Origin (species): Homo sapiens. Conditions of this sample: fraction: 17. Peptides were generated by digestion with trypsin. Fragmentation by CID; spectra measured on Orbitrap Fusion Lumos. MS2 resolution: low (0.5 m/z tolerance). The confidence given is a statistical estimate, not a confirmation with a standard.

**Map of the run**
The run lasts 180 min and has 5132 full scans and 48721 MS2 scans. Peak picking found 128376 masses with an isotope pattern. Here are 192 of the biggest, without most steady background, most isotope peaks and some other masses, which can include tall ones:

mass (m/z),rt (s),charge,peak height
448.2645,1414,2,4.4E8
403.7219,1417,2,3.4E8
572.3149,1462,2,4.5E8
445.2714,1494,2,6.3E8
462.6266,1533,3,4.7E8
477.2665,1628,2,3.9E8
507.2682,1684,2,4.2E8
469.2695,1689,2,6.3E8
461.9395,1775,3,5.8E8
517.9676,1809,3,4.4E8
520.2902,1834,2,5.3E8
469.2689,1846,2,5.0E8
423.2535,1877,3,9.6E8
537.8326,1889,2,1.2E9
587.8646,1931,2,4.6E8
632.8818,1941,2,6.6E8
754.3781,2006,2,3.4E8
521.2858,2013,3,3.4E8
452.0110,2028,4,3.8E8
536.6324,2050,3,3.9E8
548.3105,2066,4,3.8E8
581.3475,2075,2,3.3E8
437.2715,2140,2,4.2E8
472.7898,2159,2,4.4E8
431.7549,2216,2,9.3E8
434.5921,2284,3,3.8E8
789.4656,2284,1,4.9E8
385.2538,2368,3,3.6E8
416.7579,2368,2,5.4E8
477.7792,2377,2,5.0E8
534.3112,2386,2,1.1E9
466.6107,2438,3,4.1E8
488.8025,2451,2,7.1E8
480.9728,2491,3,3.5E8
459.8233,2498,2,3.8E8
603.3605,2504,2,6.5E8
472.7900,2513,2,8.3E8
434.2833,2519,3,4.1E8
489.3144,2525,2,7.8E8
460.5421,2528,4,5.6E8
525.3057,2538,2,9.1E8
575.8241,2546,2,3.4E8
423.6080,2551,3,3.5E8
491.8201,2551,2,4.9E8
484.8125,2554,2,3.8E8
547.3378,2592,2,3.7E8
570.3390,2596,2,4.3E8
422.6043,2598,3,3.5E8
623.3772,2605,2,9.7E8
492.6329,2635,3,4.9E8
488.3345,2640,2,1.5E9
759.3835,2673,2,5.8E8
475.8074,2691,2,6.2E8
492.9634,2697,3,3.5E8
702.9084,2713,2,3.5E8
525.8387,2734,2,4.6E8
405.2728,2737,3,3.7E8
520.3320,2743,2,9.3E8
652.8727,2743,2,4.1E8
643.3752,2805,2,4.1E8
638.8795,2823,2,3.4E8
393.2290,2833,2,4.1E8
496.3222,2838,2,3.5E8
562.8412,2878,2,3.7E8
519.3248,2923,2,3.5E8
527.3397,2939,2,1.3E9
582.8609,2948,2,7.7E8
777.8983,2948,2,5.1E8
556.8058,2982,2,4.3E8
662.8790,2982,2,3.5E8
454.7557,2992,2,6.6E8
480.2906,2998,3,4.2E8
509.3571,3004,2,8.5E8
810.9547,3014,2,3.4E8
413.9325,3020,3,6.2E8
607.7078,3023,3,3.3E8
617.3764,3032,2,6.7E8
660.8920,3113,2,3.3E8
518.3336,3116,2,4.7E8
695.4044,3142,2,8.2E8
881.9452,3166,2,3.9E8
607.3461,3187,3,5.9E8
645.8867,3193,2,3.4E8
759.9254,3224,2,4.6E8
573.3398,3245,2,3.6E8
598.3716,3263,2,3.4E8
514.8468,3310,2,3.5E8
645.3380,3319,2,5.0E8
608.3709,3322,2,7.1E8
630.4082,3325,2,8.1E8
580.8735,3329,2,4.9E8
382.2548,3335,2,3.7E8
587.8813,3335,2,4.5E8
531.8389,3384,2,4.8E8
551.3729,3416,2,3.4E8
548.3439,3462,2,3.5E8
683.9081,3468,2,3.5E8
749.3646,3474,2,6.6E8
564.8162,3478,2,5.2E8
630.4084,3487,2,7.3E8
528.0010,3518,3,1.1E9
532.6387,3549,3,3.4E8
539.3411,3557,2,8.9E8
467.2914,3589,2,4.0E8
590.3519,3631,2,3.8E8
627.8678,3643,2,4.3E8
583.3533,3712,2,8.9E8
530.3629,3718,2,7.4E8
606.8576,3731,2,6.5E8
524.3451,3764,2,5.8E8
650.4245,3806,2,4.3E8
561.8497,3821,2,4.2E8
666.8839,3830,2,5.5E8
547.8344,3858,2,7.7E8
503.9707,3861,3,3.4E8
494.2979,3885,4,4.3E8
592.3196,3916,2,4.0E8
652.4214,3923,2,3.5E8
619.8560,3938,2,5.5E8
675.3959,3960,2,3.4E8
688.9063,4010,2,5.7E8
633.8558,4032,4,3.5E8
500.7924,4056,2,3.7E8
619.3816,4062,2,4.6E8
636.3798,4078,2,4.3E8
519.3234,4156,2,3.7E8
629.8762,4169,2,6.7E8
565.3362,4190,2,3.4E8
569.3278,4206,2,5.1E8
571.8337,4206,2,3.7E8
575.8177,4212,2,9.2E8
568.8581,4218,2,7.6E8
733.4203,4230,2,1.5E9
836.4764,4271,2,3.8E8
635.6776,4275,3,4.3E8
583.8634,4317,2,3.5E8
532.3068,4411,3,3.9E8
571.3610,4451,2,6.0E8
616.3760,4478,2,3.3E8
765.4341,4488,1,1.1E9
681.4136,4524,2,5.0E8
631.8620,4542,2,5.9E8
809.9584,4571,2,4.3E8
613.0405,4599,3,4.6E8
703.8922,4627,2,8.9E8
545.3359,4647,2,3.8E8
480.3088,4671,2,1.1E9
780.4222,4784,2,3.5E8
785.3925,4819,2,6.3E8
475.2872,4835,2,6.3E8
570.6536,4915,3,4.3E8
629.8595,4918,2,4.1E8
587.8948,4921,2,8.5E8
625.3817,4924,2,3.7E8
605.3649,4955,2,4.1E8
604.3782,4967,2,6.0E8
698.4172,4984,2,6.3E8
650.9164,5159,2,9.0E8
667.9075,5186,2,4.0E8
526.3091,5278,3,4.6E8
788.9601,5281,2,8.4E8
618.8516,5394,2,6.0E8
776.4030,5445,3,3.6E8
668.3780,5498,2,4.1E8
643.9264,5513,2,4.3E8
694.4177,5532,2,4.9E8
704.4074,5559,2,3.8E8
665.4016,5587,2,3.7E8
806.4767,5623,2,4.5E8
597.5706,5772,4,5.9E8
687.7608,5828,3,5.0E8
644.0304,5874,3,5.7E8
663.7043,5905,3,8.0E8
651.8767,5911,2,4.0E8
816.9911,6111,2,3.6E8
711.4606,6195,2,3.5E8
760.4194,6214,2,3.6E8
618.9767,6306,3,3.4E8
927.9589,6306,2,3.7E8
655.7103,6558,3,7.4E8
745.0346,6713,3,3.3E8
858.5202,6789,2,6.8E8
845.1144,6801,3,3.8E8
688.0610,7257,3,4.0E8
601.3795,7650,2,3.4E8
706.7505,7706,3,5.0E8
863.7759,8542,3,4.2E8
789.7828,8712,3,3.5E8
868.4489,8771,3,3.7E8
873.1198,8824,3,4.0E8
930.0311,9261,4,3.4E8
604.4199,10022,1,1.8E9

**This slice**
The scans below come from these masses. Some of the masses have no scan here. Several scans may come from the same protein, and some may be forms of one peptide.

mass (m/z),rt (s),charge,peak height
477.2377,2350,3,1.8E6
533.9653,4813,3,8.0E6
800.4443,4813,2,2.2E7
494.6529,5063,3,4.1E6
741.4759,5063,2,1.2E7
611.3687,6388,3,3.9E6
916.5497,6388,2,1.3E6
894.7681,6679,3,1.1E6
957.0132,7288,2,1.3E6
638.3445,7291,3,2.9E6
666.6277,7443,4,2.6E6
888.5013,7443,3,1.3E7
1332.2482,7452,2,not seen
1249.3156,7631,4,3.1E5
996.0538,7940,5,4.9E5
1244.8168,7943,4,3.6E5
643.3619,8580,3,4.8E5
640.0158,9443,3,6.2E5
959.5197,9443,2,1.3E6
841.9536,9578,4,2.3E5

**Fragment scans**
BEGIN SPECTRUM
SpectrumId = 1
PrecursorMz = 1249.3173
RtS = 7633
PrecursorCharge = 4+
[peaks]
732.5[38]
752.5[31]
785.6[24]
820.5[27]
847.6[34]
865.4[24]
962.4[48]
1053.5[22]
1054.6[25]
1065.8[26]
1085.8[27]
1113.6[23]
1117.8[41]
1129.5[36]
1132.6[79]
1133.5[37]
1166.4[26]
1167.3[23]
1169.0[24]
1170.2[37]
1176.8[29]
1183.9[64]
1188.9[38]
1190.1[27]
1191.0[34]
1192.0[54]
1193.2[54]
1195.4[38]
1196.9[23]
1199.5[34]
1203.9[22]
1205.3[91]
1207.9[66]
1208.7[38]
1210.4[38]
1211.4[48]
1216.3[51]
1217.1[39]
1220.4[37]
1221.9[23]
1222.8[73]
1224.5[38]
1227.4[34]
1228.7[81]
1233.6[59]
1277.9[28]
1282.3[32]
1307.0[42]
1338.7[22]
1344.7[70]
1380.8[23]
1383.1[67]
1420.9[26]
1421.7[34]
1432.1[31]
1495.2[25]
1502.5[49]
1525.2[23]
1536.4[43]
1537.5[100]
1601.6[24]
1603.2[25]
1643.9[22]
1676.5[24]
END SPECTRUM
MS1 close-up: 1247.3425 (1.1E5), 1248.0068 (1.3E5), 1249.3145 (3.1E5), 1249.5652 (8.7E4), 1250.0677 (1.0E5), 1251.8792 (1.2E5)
Ions assigned: 732.5 y4, 847.6 y5 +D, 962.4 y6 +D, 1132.6 y8 +GI, 1233.6 y9 +T, 1380.8 y10 +F, 1536.4 y24^2, 1601.6 y25^2 +M, 1133.5 y8 M+1
Candidates, best first:
1. (tmt)-NDYEM(ox)TFNNETSVMPC(cam)EDDHHLPTVQFDFTGIDDLENK(tmt) at M+2 (confidence 55%)
2. (tmt)-NDYEMTFNNETSVM(ox)PC(cam)EDDHHLPTVQFDFTGIDDLENK(tmt) at M+2 (confidence 20%)
Positional isomers that this scan does not fully resolve.
Source protein: Replication protein A 70 kDa DNA-binding subunit (RPA1, P27694), if the peptide is right

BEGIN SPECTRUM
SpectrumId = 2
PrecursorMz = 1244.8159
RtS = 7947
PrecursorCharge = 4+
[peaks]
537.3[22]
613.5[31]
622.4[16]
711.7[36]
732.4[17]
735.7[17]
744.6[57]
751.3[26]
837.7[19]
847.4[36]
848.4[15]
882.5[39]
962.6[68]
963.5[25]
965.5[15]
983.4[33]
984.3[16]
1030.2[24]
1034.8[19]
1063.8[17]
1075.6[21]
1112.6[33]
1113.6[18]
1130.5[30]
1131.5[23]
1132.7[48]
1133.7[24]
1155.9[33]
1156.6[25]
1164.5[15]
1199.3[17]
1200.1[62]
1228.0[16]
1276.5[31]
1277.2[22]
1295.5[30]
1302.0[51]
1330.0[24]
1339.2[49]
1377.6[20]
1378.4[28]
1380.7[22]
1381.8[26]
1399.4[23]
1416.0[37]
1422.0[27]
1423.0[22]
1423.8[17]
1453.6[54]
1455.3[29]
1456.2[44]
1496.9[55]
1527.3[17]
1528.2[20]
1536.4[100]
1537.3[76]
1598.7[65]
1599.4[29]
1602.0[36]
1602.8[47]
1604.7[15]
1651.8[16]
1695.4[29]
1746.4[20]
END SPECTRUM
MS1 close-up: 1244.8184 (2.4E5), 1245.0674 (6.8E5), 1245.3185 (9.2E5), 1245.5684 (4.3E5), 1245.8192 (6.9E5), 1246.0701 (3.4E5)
Ions assigned: 732.4 y4, 847.4 y5 +D, 962.6 y6 +D, 1075.6 y7 +I, 1132.7 y8 +G, 1380.7 y10 +FT, 1034.8 y16^2, 1228.0 y19^2 +HHL, 1536.4 y24^2, 1602.0 y25^2 +M, 622.4 b3 +(tmt)-NDY, 751.3 b4 +E, 882.5 b5 +M, 983.4 b6 +T, 1130.5 b7 +F, 1330.0 b20^2, 1455.3 b22^2 +HL, 1339.2 b32^3, 1377.6 b33^3 +D, 1416.0 b34^3 +D, 1453.6 b35^3 +L, 1527.3 y24-H2O^2, 965.5 b6-H2O, 1112.6 b7-H2O or b26^3, 848.4 y5 M+1, 963.5 y6 M+1, 984.3 b6 M+1, 1131.5 b7 M+1, 1133.7 y8 M+1
Candidates, best first:
1. (tmt)-NDYEMTFNNETSVMPC(cam)EDDHHLPTVQFDFTGIDDLENK(tmt) (confidence 90%)
Source protein: Replication protein A 70 kDa DNA-binding subunit (RPA1, P27694)

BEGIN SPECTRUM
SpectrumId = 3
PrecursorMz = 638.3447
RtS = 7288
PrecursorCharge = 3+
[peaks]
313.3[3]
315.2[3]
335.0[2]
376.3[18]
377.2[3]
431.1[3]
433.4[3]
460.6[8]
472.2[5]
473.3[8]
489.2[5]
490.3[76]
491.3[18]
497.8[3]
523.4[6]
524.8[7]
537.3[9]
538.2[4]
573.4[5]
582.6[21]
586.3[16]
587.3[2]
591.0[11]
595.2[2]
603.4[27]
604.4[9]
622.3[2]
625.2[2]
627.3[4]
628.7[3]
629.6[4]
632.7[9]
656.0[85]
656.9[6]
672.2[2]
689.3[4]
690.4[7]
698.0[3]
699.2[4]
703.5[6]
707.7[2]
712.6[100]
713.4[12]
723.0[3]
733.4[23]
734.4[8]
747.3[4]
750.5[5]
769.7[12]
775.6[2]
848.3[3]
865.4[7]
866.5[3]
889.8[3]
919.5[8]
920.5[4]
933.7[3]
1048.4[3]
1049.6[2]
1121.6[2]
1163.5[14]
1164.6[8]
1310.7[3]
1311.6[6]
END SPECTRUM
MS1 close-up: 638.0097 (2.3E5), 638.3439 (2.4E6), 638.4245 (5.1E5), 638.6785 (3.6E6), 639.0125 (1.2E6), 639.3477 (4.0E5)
Ions assigned: 376.3 y1 +K(tmt), 490.3 y2 +N, 603.4 y3 +I, 750.5 y4 +F, 865.4 y5 +D, 497.8 y6^2 +E, 591.0 y7^2 +W, 537.3 b3 +(tmt)-GSY, 733.4 b5 +PV, 919.5 b6 +W, 524.8 b7^2 +E, 1163.5 b8 +D, 582.6 b8^2, 1310.7 b9 +F, 656.0 b9^2, 712.6 b10^2 +I, 769.7 b11^2 +N, 473.3 y2-NH3, 586.3 y3-NH3, 632.7 precursor-H2O^3, 377.2 y1 M+1, 491.3 y2 M+1, 587.3 y3-NH3 M+1, 604.4 y3 M+1, 734.4 b5 M+1, 866.5 y5 M+1, 920.5 b6 M+1, 1164.6 b8 M+1
Candidates, best first:
1. (tmt)-GSYPVWEDFINK(tmt) (confidence 99%)
Source protein: Protein MTSS 1 (MTSS1, O43312)

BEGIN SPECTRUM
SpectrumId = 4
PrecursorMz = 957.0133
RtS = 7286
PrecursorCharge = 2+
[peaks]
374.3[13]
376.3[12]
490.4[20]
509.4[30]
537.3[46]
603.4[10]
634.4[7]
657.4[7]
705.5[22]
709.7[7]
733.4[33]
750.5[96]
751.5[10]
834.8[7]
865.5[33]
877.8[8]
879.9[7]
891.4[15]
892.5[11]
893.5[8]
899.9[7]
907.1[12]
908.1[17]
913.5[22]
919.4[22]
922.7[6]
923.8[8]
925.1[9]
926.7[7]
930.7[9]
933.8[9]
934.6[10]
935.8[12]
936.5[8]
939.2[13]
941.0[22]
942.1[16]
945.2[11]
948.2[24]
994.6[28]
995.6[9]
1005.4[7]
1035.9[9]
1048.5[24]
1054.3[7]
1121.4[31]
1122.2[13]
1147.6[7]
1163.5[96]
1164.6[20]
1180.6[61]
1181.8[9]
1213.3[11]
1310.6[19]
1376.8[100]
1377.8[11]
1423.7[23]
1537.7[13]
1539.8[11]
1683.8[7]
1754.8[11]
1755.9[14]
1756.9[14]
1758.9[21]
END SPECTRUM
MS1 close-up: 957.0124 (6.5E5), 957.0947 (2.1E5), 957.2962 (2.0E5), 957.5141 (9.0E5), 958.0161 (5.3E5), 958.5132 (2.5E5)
The same neutral mass as scan 3, at another charge and at about the same time. Shared peaks include that scan's b6, b8, b9, y1, y2, y3, y4 and y5.
Ions assigned: 376.3 y1 +K(tmt), 490.4 y2 +N, 603.4 y3 +I, 750.5 y4 +F, 865.5 y5 +D, 994.6 y6 +E, 1180.6 y7 +W, 1376.8 y9 +PV, 1539.8 y10 +Y, 374.3 b2 +(tmt)-GS, 537.3 b3 +Y, 634.4 b4 +P, 733.4 b5 +V, 919.4 b6 +W, 1048.5 b7 +E, 1163.5 b8 +D, 1310.6 b9 +F, 1423.7 b10 +I, 1537.7 b11 +N, 509.4 a3, 705.5 a5, 948.2 precursor-H2O^2, 751.5 y4 M+1, 995.6 y6 M+1, 1164.6 b8 M+1, 1377.8 y9 M+1
Candidates, best first:
1. (tmt)-GSYPVWEDFINK(tmt) (confidence 99%)
Source protein: Protein MTSS 1 (MTSS1, O43312)

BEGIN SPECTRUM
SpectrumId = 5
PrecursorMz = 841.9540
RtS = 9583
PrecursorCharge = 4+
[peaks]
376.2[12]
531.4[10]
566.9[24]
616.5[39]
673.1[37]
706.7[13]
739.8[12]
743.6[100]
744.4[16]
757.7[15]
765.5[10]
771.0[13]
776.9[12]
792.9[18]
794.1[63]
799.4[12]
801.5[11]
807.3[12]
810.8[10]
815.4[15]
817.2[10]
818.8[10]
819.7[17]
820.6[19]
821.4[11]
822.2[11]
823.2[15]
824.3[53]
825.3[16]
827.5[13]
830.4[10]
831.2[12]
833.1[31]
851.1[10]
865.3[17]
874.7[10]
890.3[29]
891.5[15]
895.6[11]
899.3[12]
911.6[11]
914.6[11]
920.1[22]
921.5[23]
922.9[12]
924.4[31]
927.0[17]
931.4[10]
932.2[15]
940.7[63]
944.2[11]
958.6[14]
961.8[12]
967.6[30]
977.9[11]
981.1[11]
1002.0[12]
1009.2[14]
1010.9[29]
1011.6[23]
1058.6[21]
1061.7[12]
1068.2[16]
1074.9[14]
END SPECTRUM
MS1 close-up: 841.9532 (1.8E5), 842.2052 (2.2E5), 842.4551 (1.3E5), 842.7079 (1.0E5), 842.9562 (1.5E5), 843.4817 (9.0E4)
Ions assigned: 743.6 y12^2, 794.1 y13^2 +T, 924.4 y15^2 +FL, 967.6 y16^2 +S, 865.3 b6, 1061.7 b8 +PV, 673.1 b11^2 +AVL, 890.3 b15^2, 940.7 b16^2 +T, 824.3 b14-H2O^2, 616.5 y15^3 or b10^2
Candidates, best first:
1. (tmt)-LFGASC(cam)PVAVLSSFLTPERLPYQEAVQR (confidence 90%)
Source protein: Alpha-mannosidase 2C1 (MAN2C1, Q9NTJ4)

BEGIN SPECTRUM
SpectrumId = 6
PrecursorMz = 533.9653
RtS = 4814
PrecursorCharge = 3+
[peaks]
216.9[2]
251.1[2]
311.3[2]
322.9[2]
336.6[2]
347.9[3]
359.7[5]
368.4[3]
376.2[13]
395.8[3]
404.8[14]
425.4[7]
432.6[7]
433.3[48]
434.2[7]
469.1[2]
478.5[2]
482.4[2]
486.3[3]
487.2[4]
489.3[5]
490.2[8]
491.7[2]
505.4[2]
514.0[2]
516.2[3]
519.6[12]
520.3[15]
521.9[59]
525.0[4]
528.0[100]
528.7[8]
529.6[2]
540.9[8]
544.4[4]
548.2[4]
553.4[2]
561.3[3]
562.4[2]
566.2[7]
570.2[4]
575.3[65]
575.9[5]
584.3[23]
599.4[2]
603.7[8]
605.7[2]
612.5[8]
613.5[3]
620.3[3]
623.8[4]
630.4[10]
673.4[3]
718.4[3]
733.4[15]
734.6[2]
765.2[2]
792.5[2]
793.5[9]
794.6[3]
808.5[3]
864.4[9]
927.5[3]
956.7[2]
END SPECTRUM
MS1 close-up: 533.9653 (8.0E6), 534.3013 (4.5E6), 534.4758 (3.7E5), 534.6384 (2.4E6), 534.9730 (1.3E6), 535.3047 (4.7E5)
Ions assigned: 376.2 y1 +K(tmt), 433.3 y2 +G, 520.3 y3 +S, 620.3 b3 +(tmt)-NIY, 733.4 b4 +L, 864.4 b5 +M, 540.9 b7^2 +DT, 584.3 b8^2 +S, 575.3 b8-H2O^2, 528.0 precursor-H2O^3, 734.6 b4 M+1
Candidates, best first:
1. (tmt)-NIYLMDTSGK(tmt) (confidence 99%)
Source protein: Replication protein A 70 kDa DNA-binding subunit (RPA1, P27694)

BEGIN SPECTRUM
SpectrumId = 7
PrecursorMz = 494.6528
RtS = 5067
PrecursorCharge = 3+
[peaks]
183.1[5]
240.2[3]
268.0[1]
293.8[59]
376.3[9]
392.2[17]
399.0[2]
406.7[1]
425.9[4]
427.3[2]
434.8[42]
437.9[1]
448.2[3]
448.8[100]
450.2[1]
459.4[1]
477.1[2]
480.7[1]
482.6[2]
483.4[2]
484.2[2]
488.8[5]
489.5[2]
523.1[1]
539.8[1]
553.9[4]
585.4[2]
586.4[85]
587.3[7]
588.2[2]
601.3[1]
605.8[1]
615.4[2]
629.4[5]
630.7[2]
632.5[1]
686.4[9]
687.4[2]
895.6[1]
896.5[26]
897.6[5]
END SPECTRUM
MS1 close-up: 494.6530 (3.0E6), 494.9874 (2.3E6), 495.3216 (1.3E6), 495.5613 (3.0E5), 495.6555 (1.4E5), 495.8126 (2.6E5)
Ions assigned: 376.3 y1 +K(tmt), 586.4 y3 +PI, 293.8 y3^2, 399.0 y5^2 +PI, 427.3 y6^2 +G, 629.4 b5, 686.4 b6 +G, 392.2 b7^2 +P, 896.5 b8 +I, 448.8 b8^2, 553.9 b10^2 +PI, 587.3 y3 M+1, 687.4 b6 M+1, 897.6 b8 M+1
Candidates, best first:
1. (tmt)-GTIGAGPIPIK(tmt) (confidence 99%)
Source protein: Protein MTSS 1 (MTSS1, O43312)

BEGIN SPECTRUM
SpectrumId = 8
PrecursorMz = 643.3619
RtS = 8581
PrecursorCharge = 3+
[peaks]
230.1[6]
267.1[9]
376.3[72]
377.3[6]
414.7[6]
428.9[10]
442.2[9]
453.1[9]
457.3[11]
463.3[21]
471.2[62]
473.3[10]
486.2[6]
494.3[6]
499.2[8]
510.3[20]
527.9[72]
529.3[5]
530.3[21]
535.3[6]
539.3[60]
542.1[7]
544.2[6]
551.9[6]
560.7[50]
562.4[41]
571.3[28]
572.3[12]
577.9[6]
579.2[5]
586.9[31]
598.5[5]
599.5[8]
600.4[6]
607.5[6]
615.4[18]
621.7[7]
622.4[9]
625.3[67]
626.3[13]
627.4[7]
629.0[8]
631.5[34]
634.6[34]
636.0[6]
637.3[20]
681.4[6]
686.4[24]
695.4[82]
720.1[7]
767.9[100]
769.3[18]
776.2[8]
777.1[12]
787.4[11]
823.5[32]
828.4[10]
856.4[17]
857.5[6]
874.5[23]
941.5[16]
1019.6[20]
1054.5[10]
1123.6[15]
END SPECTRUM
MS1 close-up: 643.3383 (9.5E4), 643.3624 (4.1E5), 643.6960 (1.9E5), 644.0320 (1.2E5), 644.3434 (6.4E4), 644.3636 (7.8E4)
Ions assigned: 376.3 y1 +K(tmt), 539.3 y2 +Y, 787.4 y4 +FT, 874.5 y5 +S, 494.3 y6^2 +L, 828.4 b5, 941.5 b6 +L, 471.2 b6^2, 1054.5 b7 +L, 527.9 b7^2, 571.3 b8^2 +S, 695.4 b10^2 +FT, 777.1 b11^2 +Y, 622.4 y3-H2O, 769.3 y4-H2O, 856.4 y5-H2O, 1123.6 b8-H2O, 562.4 b8-H2O^2, 636.0 b9-H2O^2, 767.9 b11-H2O^2, 686.4 b10-H2O^2 or a4, 637.3 precursor-H2O^3, 377.3 y1 M+1
Candidates, best first:
1. (tmt)-NPLC(cam)NLLSFTYK(tmt) (confidence 98%)
Source protein: Centromere protein O (CENPO, Q9BU64)

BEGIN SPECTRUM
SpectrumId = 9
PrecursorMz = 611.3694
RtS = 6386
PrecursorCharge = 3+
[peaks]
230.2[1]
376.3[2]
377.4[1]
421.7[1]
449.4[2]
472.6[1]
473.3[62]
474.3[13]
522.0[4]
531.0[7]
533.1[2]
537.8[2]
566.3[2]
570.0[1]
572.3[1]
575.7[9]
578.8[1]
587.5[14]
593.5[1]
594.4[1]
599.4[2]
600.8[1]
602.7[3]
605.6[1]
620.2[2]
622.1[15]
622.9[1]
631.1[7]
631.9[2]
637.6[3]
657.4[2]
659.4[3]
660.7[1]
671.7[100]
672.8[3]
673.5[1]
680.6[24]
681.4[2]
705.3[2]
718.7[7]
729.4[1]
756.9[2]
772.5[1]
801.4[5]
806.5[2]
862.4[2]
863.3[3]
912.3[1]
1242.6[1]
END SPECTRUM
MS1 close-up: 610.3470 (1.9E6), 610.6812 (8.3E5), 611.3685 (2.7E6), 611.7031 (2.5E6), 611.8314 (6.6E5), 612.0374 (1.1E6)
Ions assigned: 473.3 y2 +PK(tmt), 659.4 y4 +SV, 575.7 y8^2, 531.0 b7^2, 587.5 b8^2 +I, 631.1 b9^2 +S, 680.6 b10^2 +V, 522.0 b7-H2O^2, 622.1 b9-H2O^2, 671.7 b10-H2O^2, 474.3 y2 M+1
Candidates, best first:
1. (tmt)-EPLINTYISVPK(tmt) (confidence 99%)
Source protein: Trafficking protein particle complex subunit 5 (TRAPPC5, Q8IUR0)

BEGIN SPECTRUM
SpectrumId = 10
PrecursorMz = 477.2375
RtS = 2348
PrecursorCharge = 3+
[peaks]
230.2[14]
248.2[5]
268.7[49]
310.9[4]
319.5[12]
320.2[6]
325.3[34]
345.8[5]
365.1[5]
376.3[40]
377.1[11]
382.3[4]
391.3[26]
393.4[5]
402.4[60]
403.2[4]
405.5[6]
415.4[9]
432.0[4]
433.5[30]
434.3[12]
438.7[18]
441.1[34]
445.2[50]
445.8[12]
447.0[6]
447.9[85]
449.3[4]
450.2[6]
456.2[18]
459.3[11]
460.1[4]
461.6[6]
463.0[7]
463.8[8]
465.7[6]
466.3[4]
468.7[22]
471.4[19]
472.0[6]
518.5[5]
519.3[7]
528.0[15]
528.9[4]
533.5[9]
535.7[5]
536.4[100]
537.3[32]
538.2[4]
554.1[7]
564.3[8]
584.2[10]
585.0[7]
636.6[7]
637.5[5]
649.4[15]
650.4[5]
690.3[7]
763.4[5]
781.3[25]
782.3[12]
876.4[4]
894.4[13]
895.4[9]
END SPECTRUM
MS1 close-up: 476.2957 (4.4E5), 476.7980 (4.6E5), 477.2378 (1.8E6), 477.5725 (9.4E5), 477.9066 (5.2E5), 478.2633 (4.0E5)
Ions assigned: 376.3 y1 +K(tmt), 536.4 y2 +C(cam), 268.7 y2^2, 456.2 y6^2, 894.4 b7, 447.9 b7^2, 528.0 b8^2 +C(cam), 438.7 b7-H2O^2, 471.4 precursor-H2O^3, 537.3 y2 M+1, 895.4 b7 M+1
Candidates, best first:
1. (tmt)-M(ox)AAC(cam)GGTC(cam)K(tmt) (confidence 55%)
Source protein: Probable E3 ubiquitin-protein ligase DTX3 (DTX3, Q8N9I9), if the peptide is right

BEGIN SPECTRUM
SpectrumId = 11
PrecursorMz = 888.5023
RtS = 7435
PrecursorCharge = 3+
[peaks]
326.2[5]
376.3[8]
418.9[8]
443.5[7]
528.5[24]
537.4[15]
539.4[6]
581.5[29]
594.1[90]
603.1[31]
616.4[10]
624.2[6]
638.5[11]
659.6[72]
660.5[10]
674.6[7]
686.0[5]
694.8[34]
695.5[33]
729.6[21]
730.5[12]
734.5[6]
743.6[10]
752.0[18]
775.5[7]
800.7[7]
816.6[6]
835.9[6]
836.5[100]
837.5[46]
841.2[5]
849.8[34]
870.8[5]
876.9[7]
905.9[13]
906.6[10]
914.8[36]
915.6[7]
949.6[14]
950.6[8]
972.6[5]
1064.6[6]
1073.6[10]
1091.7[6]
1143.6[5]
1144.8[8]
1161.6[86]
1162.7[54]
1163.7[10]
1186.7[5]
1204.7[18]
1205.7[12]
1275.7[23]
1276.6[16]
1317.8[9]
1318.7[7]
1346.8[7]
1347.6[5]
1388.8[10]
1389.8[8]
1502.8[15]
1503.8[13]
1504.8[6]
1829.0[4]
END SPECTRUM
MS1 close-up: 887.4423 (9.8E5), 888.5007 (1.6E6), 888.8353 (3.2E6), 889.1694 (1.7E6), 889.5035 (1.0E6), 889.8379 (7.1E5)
Ions assigned: 376.3 y1 +K(tmt), 539.4 y2 +Y, 836.5 y5 +PEA, 418.9 y5^2, 949.6 y6 +I, 1064.6 y7 +D, 1161.6 y8 +P, 581.5 y8^2, 1275.7 y9 +N, 638.5 y9^2, 1346.8 y10 +A, 616.4 b4, 729.6 b5 +L, 816.6 b6 +S, 1091.7 b9 +SST, 1204.7 b10 +I, 603.1 b10^2, 1317.8 b11 +I, 659.6 b11^2, 1388.8 b12 +A, 694.8 b12^2, 1502.8 b13 +N, 752.0 b13^2, 800.7 b14^2 +P, 914.8 b16^2 +DI, 1144.8 b20^2, 1143.6 y8-H2O, 972.6 b8-H2O, 1073.6 b9-H2O, 1186.7 b10-H2O, 594.1 b10-H2O^2, 686.0 b12-H2O^2, 950.6 y6 M+1, 1162.7 y8 M+1, 1205.7 b10 M+1, 1276.6 y9 M+1, 1318.7 b11 M+1, 1347.6 y10 M+1, 1389.8 b12 M+1, 1503.8 b13 M+1
Candidates, best first:
1. (tmt)-SLSVLSSSTIIANPDIPEAYK(tmt) (confidence 99%)
Source protein: Replication protein A 70 kDa DNA-binding subunit (RPA1, P27694)

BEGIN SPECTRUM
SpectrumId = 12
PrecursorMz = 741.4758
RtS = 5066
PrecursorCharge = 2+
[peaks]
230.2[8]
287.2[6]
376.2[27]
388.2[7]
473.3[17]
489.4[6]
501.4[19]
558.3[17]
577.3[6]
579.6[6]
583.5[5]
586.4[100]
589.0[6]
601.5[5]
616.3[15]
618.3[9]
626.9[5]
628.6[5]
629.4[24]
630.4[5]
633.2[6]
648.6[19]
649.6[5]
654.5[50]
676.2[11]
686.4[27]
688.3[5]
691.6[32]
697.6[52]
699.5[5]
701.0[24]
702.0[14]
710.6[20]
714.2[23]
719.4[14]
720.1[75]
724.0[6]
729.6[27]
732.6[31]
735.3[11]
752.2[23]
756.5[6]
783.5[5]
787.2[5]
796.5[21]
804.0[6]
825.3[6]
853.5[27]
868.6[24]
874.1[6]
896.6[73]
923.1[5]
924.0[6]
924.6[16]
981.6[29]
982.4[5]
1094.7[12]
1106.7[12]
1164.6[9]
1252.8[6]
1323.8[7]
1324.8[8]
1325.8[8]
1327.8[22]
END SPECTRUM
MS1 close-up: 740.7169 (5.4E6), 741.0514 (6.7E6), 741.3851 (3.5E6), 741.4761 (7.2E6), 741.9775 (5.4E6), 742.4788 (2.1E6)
The same neutral mass as scan 7, at another charge and at about the same time. The peaks in common include scan 7's b5, b6, b8, y1 and y3.
Ions assigned: 376.2 y1 +K(tmt), 489.4 y2 +I, 586.4 y3 +P, 699.5 y4 +I, 796.5 y5 +P, 853.5 y6 +G, 924.6 y7 +A, 981.6 y8 +G, 1094.7 y9 +I, 287.2 b1 +(tmt)-G, 388.2 b2 +T, 501.4 b3 +I, 558.3 b4 +G, 629.4 b5 +A, 686.4 b6 +G, 783.5 b7 +P, 896.6 b8 +I, 1106.7 b10 +PI, 473.3 a3, 868.6 a8, 732.6 precursor-H2O^2, 630.4 b5 M+1, 982.4 y8 M+1
Candidates, best first:
1. (tmt)-GTIGAGPIPIK(tmt) (confidence 99%)
Source protein: Protein MTSS 1 (MTSS1, O43312)

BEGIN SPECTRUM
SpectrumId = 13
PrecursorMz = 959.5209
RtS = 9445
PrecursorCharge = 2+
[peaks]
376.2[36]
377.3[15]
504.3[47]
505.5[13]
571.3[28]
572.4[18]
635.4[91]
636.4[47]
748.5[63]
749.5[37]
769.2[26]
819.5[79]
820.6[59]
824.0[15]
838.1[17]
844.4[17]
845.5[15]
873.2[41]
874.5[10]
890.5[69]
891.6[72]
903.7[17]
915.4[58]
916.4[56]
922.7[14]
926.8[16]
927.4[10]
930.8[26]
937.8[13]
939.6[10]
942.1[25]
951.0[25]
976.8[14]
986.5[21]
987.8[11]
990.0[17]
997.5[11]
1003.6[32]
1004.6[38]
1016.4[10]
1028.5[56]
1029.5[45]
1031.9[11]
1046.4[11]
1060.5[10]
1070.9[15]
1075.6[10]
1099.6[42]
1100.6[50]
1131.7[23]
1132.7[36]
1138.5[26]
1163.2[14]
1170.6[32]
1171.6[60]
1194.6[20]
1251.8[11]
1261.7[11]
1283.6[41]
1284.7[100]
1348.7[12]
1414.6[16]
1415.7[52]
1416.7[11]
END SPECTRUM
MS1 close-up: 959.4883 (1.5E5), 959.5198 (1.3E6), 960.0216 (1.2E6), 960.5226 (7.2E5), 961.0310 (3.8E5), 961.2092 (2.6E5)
Ions assigned: 376.2 y1 +K(tmt), 504.3 y2 +Q, 635.4 y3 +M, 748.5 y4 +I, 819.5 y5 +A, 890.5 y6 +A, 1003.6 y7 +I, 1131.7 y9 +GA, 873.2 y15^2, 571.3 b5, 844.4 b8 +SEG, 915.4 b9 +A, 1028.5 b10 +I, 1099.6 b11 +A, 1170.6 b12 +A, 1283.6 b13 +I, 1414.6 b14 +M, 986.5 y7-NH3, 505.5 y2 M+1, 636.4 y3 M+1, 749.5 y4 M+1, 1029.5 b10 M+1
Candidates, best first:
1. (ac)-MVGQLSEGAIAAIMQK(tmt) (confidence 99%)
Source protein: Replication protein A 70 kDa DNA-binding subunit (RPA1, P27694)

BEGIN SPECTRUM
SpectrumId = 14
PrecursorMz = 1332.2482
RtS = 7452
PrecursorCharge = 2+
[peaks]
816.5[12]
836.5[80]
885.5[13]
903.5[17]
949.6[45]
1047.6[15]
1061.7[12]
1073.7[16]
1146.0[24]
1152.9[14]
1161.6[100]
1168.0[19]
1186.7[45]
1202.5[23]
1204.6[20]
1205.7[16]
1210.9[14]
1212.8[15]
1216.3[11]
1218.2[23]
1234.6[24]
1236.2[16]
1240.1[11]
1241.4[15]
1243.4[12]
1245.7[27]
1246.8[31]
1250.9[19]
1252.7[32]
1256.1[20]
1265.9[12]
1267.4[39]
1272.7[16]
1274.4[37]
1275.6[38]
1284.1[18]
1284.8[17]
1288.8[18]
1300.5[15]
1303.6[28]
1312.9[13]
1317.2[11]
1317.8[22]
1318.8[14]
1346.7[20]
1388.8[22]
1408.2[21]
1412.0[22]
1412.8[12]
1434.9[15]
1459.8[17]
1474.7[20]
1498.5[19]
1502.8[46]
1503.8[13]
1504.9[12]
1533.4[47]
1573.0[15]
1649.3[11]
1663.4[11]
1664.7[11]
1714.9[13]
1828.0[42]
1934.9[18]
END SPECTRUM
Same neutral mass as scan 11, at another charge and at about the same time. Recurring here: that scan's b11, b12, b13, y5, y6, y8, y9 and y10.
Ions assigned: 836.5 y5, 949.6 y6 +I, 1161.6 y8 +PD, 1275.6 y9 +N, 1346.7 y10 +A, 1459.8 y11 +I, 1573.0 y12 +I, 816.5 b6, 903.5 b7 +S, 1204.6 b10 +STI, 1317.8 b11 +I, 1388.8 b12 +A, 1502.8 b13 +N, 1714.9 b15 +PD, 1828.0 b16 +I, 885.5 b7-H2O, 1073.7 b9-H2O, 1186.7 b10-H2O, 1205.7 b10 M+1, 1318.8 b11 M+1, 1503.8 b13 M+1
Candidates, best first:
1. (tmt)-SLSVLSSSTIIANPDIPEAYK(tmt) (confidence 99%)
Source protein: Replication protein A 70 kDa DNA-binding subunit (RPA1, P27694)

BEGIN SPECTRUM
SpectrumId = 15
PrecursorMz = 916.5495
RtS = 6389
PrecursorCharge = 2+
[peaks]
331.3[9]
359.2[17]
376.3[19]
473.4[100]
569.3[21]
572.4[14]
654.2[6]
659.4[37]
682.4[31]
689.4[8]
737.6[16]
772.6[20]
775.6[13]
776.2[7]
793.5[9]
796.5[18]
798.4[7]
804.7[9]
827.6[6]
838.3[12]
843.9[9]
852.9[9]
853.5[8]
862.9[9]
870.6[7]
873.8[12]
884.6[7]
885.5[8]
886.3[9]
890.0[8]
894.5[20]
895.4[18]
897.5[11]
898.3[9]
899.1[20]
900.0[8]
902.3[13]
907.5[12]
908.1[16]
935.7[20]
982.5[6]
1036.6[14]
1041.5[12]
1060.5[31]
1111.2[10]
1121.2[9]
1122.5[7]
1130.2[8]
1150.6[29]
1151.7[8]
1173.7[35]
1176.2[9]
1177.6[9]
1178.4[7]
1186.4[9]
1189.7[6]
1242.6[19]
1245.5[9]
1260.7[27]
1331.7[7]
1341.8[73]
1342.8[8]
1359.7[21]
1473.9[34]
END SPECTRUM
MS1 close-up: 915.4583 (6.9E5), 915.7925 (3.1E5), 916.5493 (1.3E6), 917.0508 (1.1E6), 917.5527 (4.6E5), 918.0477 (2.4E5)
Ions assigned: 376.3 y1 +K(tmt), 473.4 y2 +P, 572.4 y3 +V, 659.4 y4 +S, 772.6 y5 +I, 935.7 y6 +Y, 1036.6 y7 +T, 1150.6 y8 +N, 689.4 y10^2 +LI, 1473.9 y11 +P, 737.6 y11^2, 359.2 b1 +(tmt)-E, 569.3 b3 +PL, 682.4 b4 +I, 796.5 b5 +N, 897.5 b6 +T, 1060.5 b7 +Y, 1173.7 b8 +I, 1260.7 b9 +S, 1359.7 b10 +V, 1242.6 b9-H2O, 1341.8 b10-H2O, 331.3 a1, 1331.7 a10, 907.5 precursor-H2O^2, 1151.7 y8 M+1, 1342.8 b10-H2O M+1
Candidates, best first:
1. (tmt)-EPLINTYISVPK(tmt) (confidence 99%)
Source protein: Trafficking protein particle complex subunit 5 (TRAPPC5, Q8IUR0)

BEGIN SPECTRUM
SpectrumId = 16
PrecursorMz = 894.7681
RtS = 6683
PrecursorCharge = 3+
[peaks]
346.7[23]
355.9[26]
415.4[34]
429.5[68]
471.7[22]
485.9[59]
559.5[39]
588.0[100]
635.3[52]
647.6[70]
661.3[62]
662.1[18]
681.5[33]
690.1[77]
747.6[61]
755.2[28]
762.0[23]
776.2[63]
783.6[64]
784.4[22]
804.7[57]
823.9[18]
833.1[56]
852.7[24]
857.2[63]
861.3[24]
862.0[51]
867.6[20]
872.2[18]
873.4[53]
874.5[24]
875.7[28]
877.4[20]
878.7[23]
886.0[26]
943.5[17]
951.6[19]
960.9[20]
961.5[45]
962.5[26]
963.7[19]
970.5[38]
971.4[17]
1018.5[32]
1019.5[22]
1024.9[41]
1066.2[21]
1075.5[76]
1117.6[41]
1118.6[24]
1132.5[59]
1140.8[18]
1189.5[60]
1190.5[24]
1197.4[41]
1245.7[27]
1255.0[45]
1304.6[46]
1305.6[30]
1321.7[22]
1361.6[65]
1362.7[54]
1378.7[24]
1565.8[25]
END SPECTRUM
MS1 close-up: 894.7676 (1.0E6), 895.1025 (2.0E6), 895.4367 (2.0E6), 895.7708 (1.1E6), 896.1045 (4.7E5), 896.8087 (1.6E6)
Ions assigned: 635.3 y5, 961.5 y8 +PTQ, 1018.5 y9 +G, 1075.5 y10 +G, 1132.5 y11 +G, 1189.5 y12 +G, 1304.6 y13 +D, 1361.6 y14 +G, 681.5 y14^2, 755.2 y15^2 +F, 1565.8 y16 +G, 783.6 y16^2, 857.2 y17^2 +F, 415.4 b2 +(tmt)-AN, 355.9 b5^2 +HSA, 429.5 b6^2 +F, 970.5 b7 +L, 485.9 b7^2, 1117.6 b8 +F, 559.5 b8^2, 588.0 b9^2 +G, 1321.7 b10 +F, 661.3 b10^2, 1378.7 b11 +G, 690.1 b11^2, 747.6 b12^2 +D, 776.2 b13^2 +G, 804.7 b14^2 +G, 833.1 b15^2 +G, 861.3 b16^2 +G, 960.9 b18^2 +PT, 1024.9 b19^2 +Q, 1140.8 b21^2 +TM, 1197.4 b22^2 +L, 1255.0 b23^2 +D, 823.9 b15-H2O^2, 951.6 b18-H2O^2, 1245.7 b23-H2O^2, 1066.2 y21^2 or b20-H2O^2, 962.5 y8 M+1, 971.4 b7 M+1, 1019.5 y9 M+1, 1118.6 b8 M+1, 1190.5 y12 M+1, 1305.6 y13 M+1, 1362.7 y14 M+1
Candidates, best first:
1. (tmt)-ANHSAFLFGFGDGGGGPTQTMLDR (confidence 99%)
Source protein: Alpha-mannosidase 2C1 (MAN2C1, Q9NTJ4)

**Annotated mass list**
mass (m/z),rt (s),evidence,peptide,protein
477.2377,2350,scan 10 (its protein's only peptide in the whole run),(tmt)-M(ox)AAC(cam)GGTC(cam)K(tmt) (uncertain),"DTX3, if the peptide is right (rests on one peptide)"
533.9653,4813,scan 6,(tmt)-NIYLMDTSGK(tmt),RPA1
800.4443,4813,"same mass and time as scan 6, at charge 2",(tmt)-NIYLMDTSGK(tmt),RPA1
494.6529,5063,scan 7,(tmt)-GTIGAGPIPIK(tmt),MTSS1
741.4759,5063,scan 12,(tmt)-GTIGAGPIPIK(tmt),MTSS1
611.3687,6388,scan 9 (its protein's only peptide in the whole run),(tmt)-EPLINTYISVPK(tmt),TRAPPC5 (rests on one peptide)
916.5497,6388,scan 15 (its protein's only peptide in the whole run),(tmt)-EPLINTYISVPK(tmt),TRAPPC5 (rests on one peptide)
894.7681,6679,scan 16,(tmt)-ANHSAFLFGFGDGGGGPTQTMLDR,MAN2C1
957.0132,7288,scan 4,(tmt)-GSYPVWEDFINK(tmt),MTSS1
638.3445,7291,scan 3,(tmt)-GSYPVWEDFINK(tmt),MTSS1
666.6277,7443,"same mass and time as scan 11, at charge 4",(tmt)-SLSVLSSSTIIANPDIPEAYK(tmt),RPA1
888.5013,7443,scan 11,(tmt)-SLSVLSSSTIIANPDIPEAYK(tmt),RPA1
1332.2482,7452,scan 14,(tmt)-SLSVLSSSTIIANPDIPEAYK(tmt),RPA1
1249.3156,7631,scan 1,(tmt)-NDYEM(ox)TFNNETSVMPC(cam)EDDHHLPTVQFDFTGIDDLENK(tmt) at M+2 (uncertain),"RPA1, if the peptide is right"
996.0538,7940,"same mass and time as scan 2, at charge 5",(tmt)-NDYEMTFNNETSVMPC(cam)EDDHHLPTVQFDFTGIDDLENK(tmt),RPA1
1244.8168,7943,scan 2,(tmt)-NDYEMTFNNETSVMPC(cam)EDDHHLPTVQFDFTGIDDLENK(tmt),RPA1
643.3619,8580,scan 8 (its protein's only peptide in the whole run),(tmt)-NPLC(cam)NLLSFTYK(tmt),CENPO (rests on one peptide)
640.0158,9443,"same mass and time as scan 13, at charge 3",(ac)-MVGQLSEGAIAAIMQK(tmt),RPA1
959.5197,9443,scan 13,(ac)-MVGQLSEGAIAAIMQK(tmt),RPA1
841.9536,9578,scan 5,(tmt)-LFGASC(cam)PVAVLSSFLTPERLPYQEAVQR,MAN2C1

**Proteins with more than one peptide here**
- Scans 2, 6, 11, 13 and 14: 4 peptides of Replication protein A 70 kDa DNA-binding subunit (RPA1, P27694). These scans cover residues 1-16, 274-311, 345-354 and 390-410 of its 616 residues. Scan 1 may belong here too.
- Scans 3, 4, 7 and 12: 2 peptides of Protein MTSS 1 (MTSS1, O43312). These scans cover residues 25-36 and 602-612 of its 755 residues.
- Scans 5 and 16: 2 peptides of Alpha-mannosidase 2C1 (MAN2C1, Q9NTJ4). These scans cover residues 35-62 and 452-475 of its 1040 residues.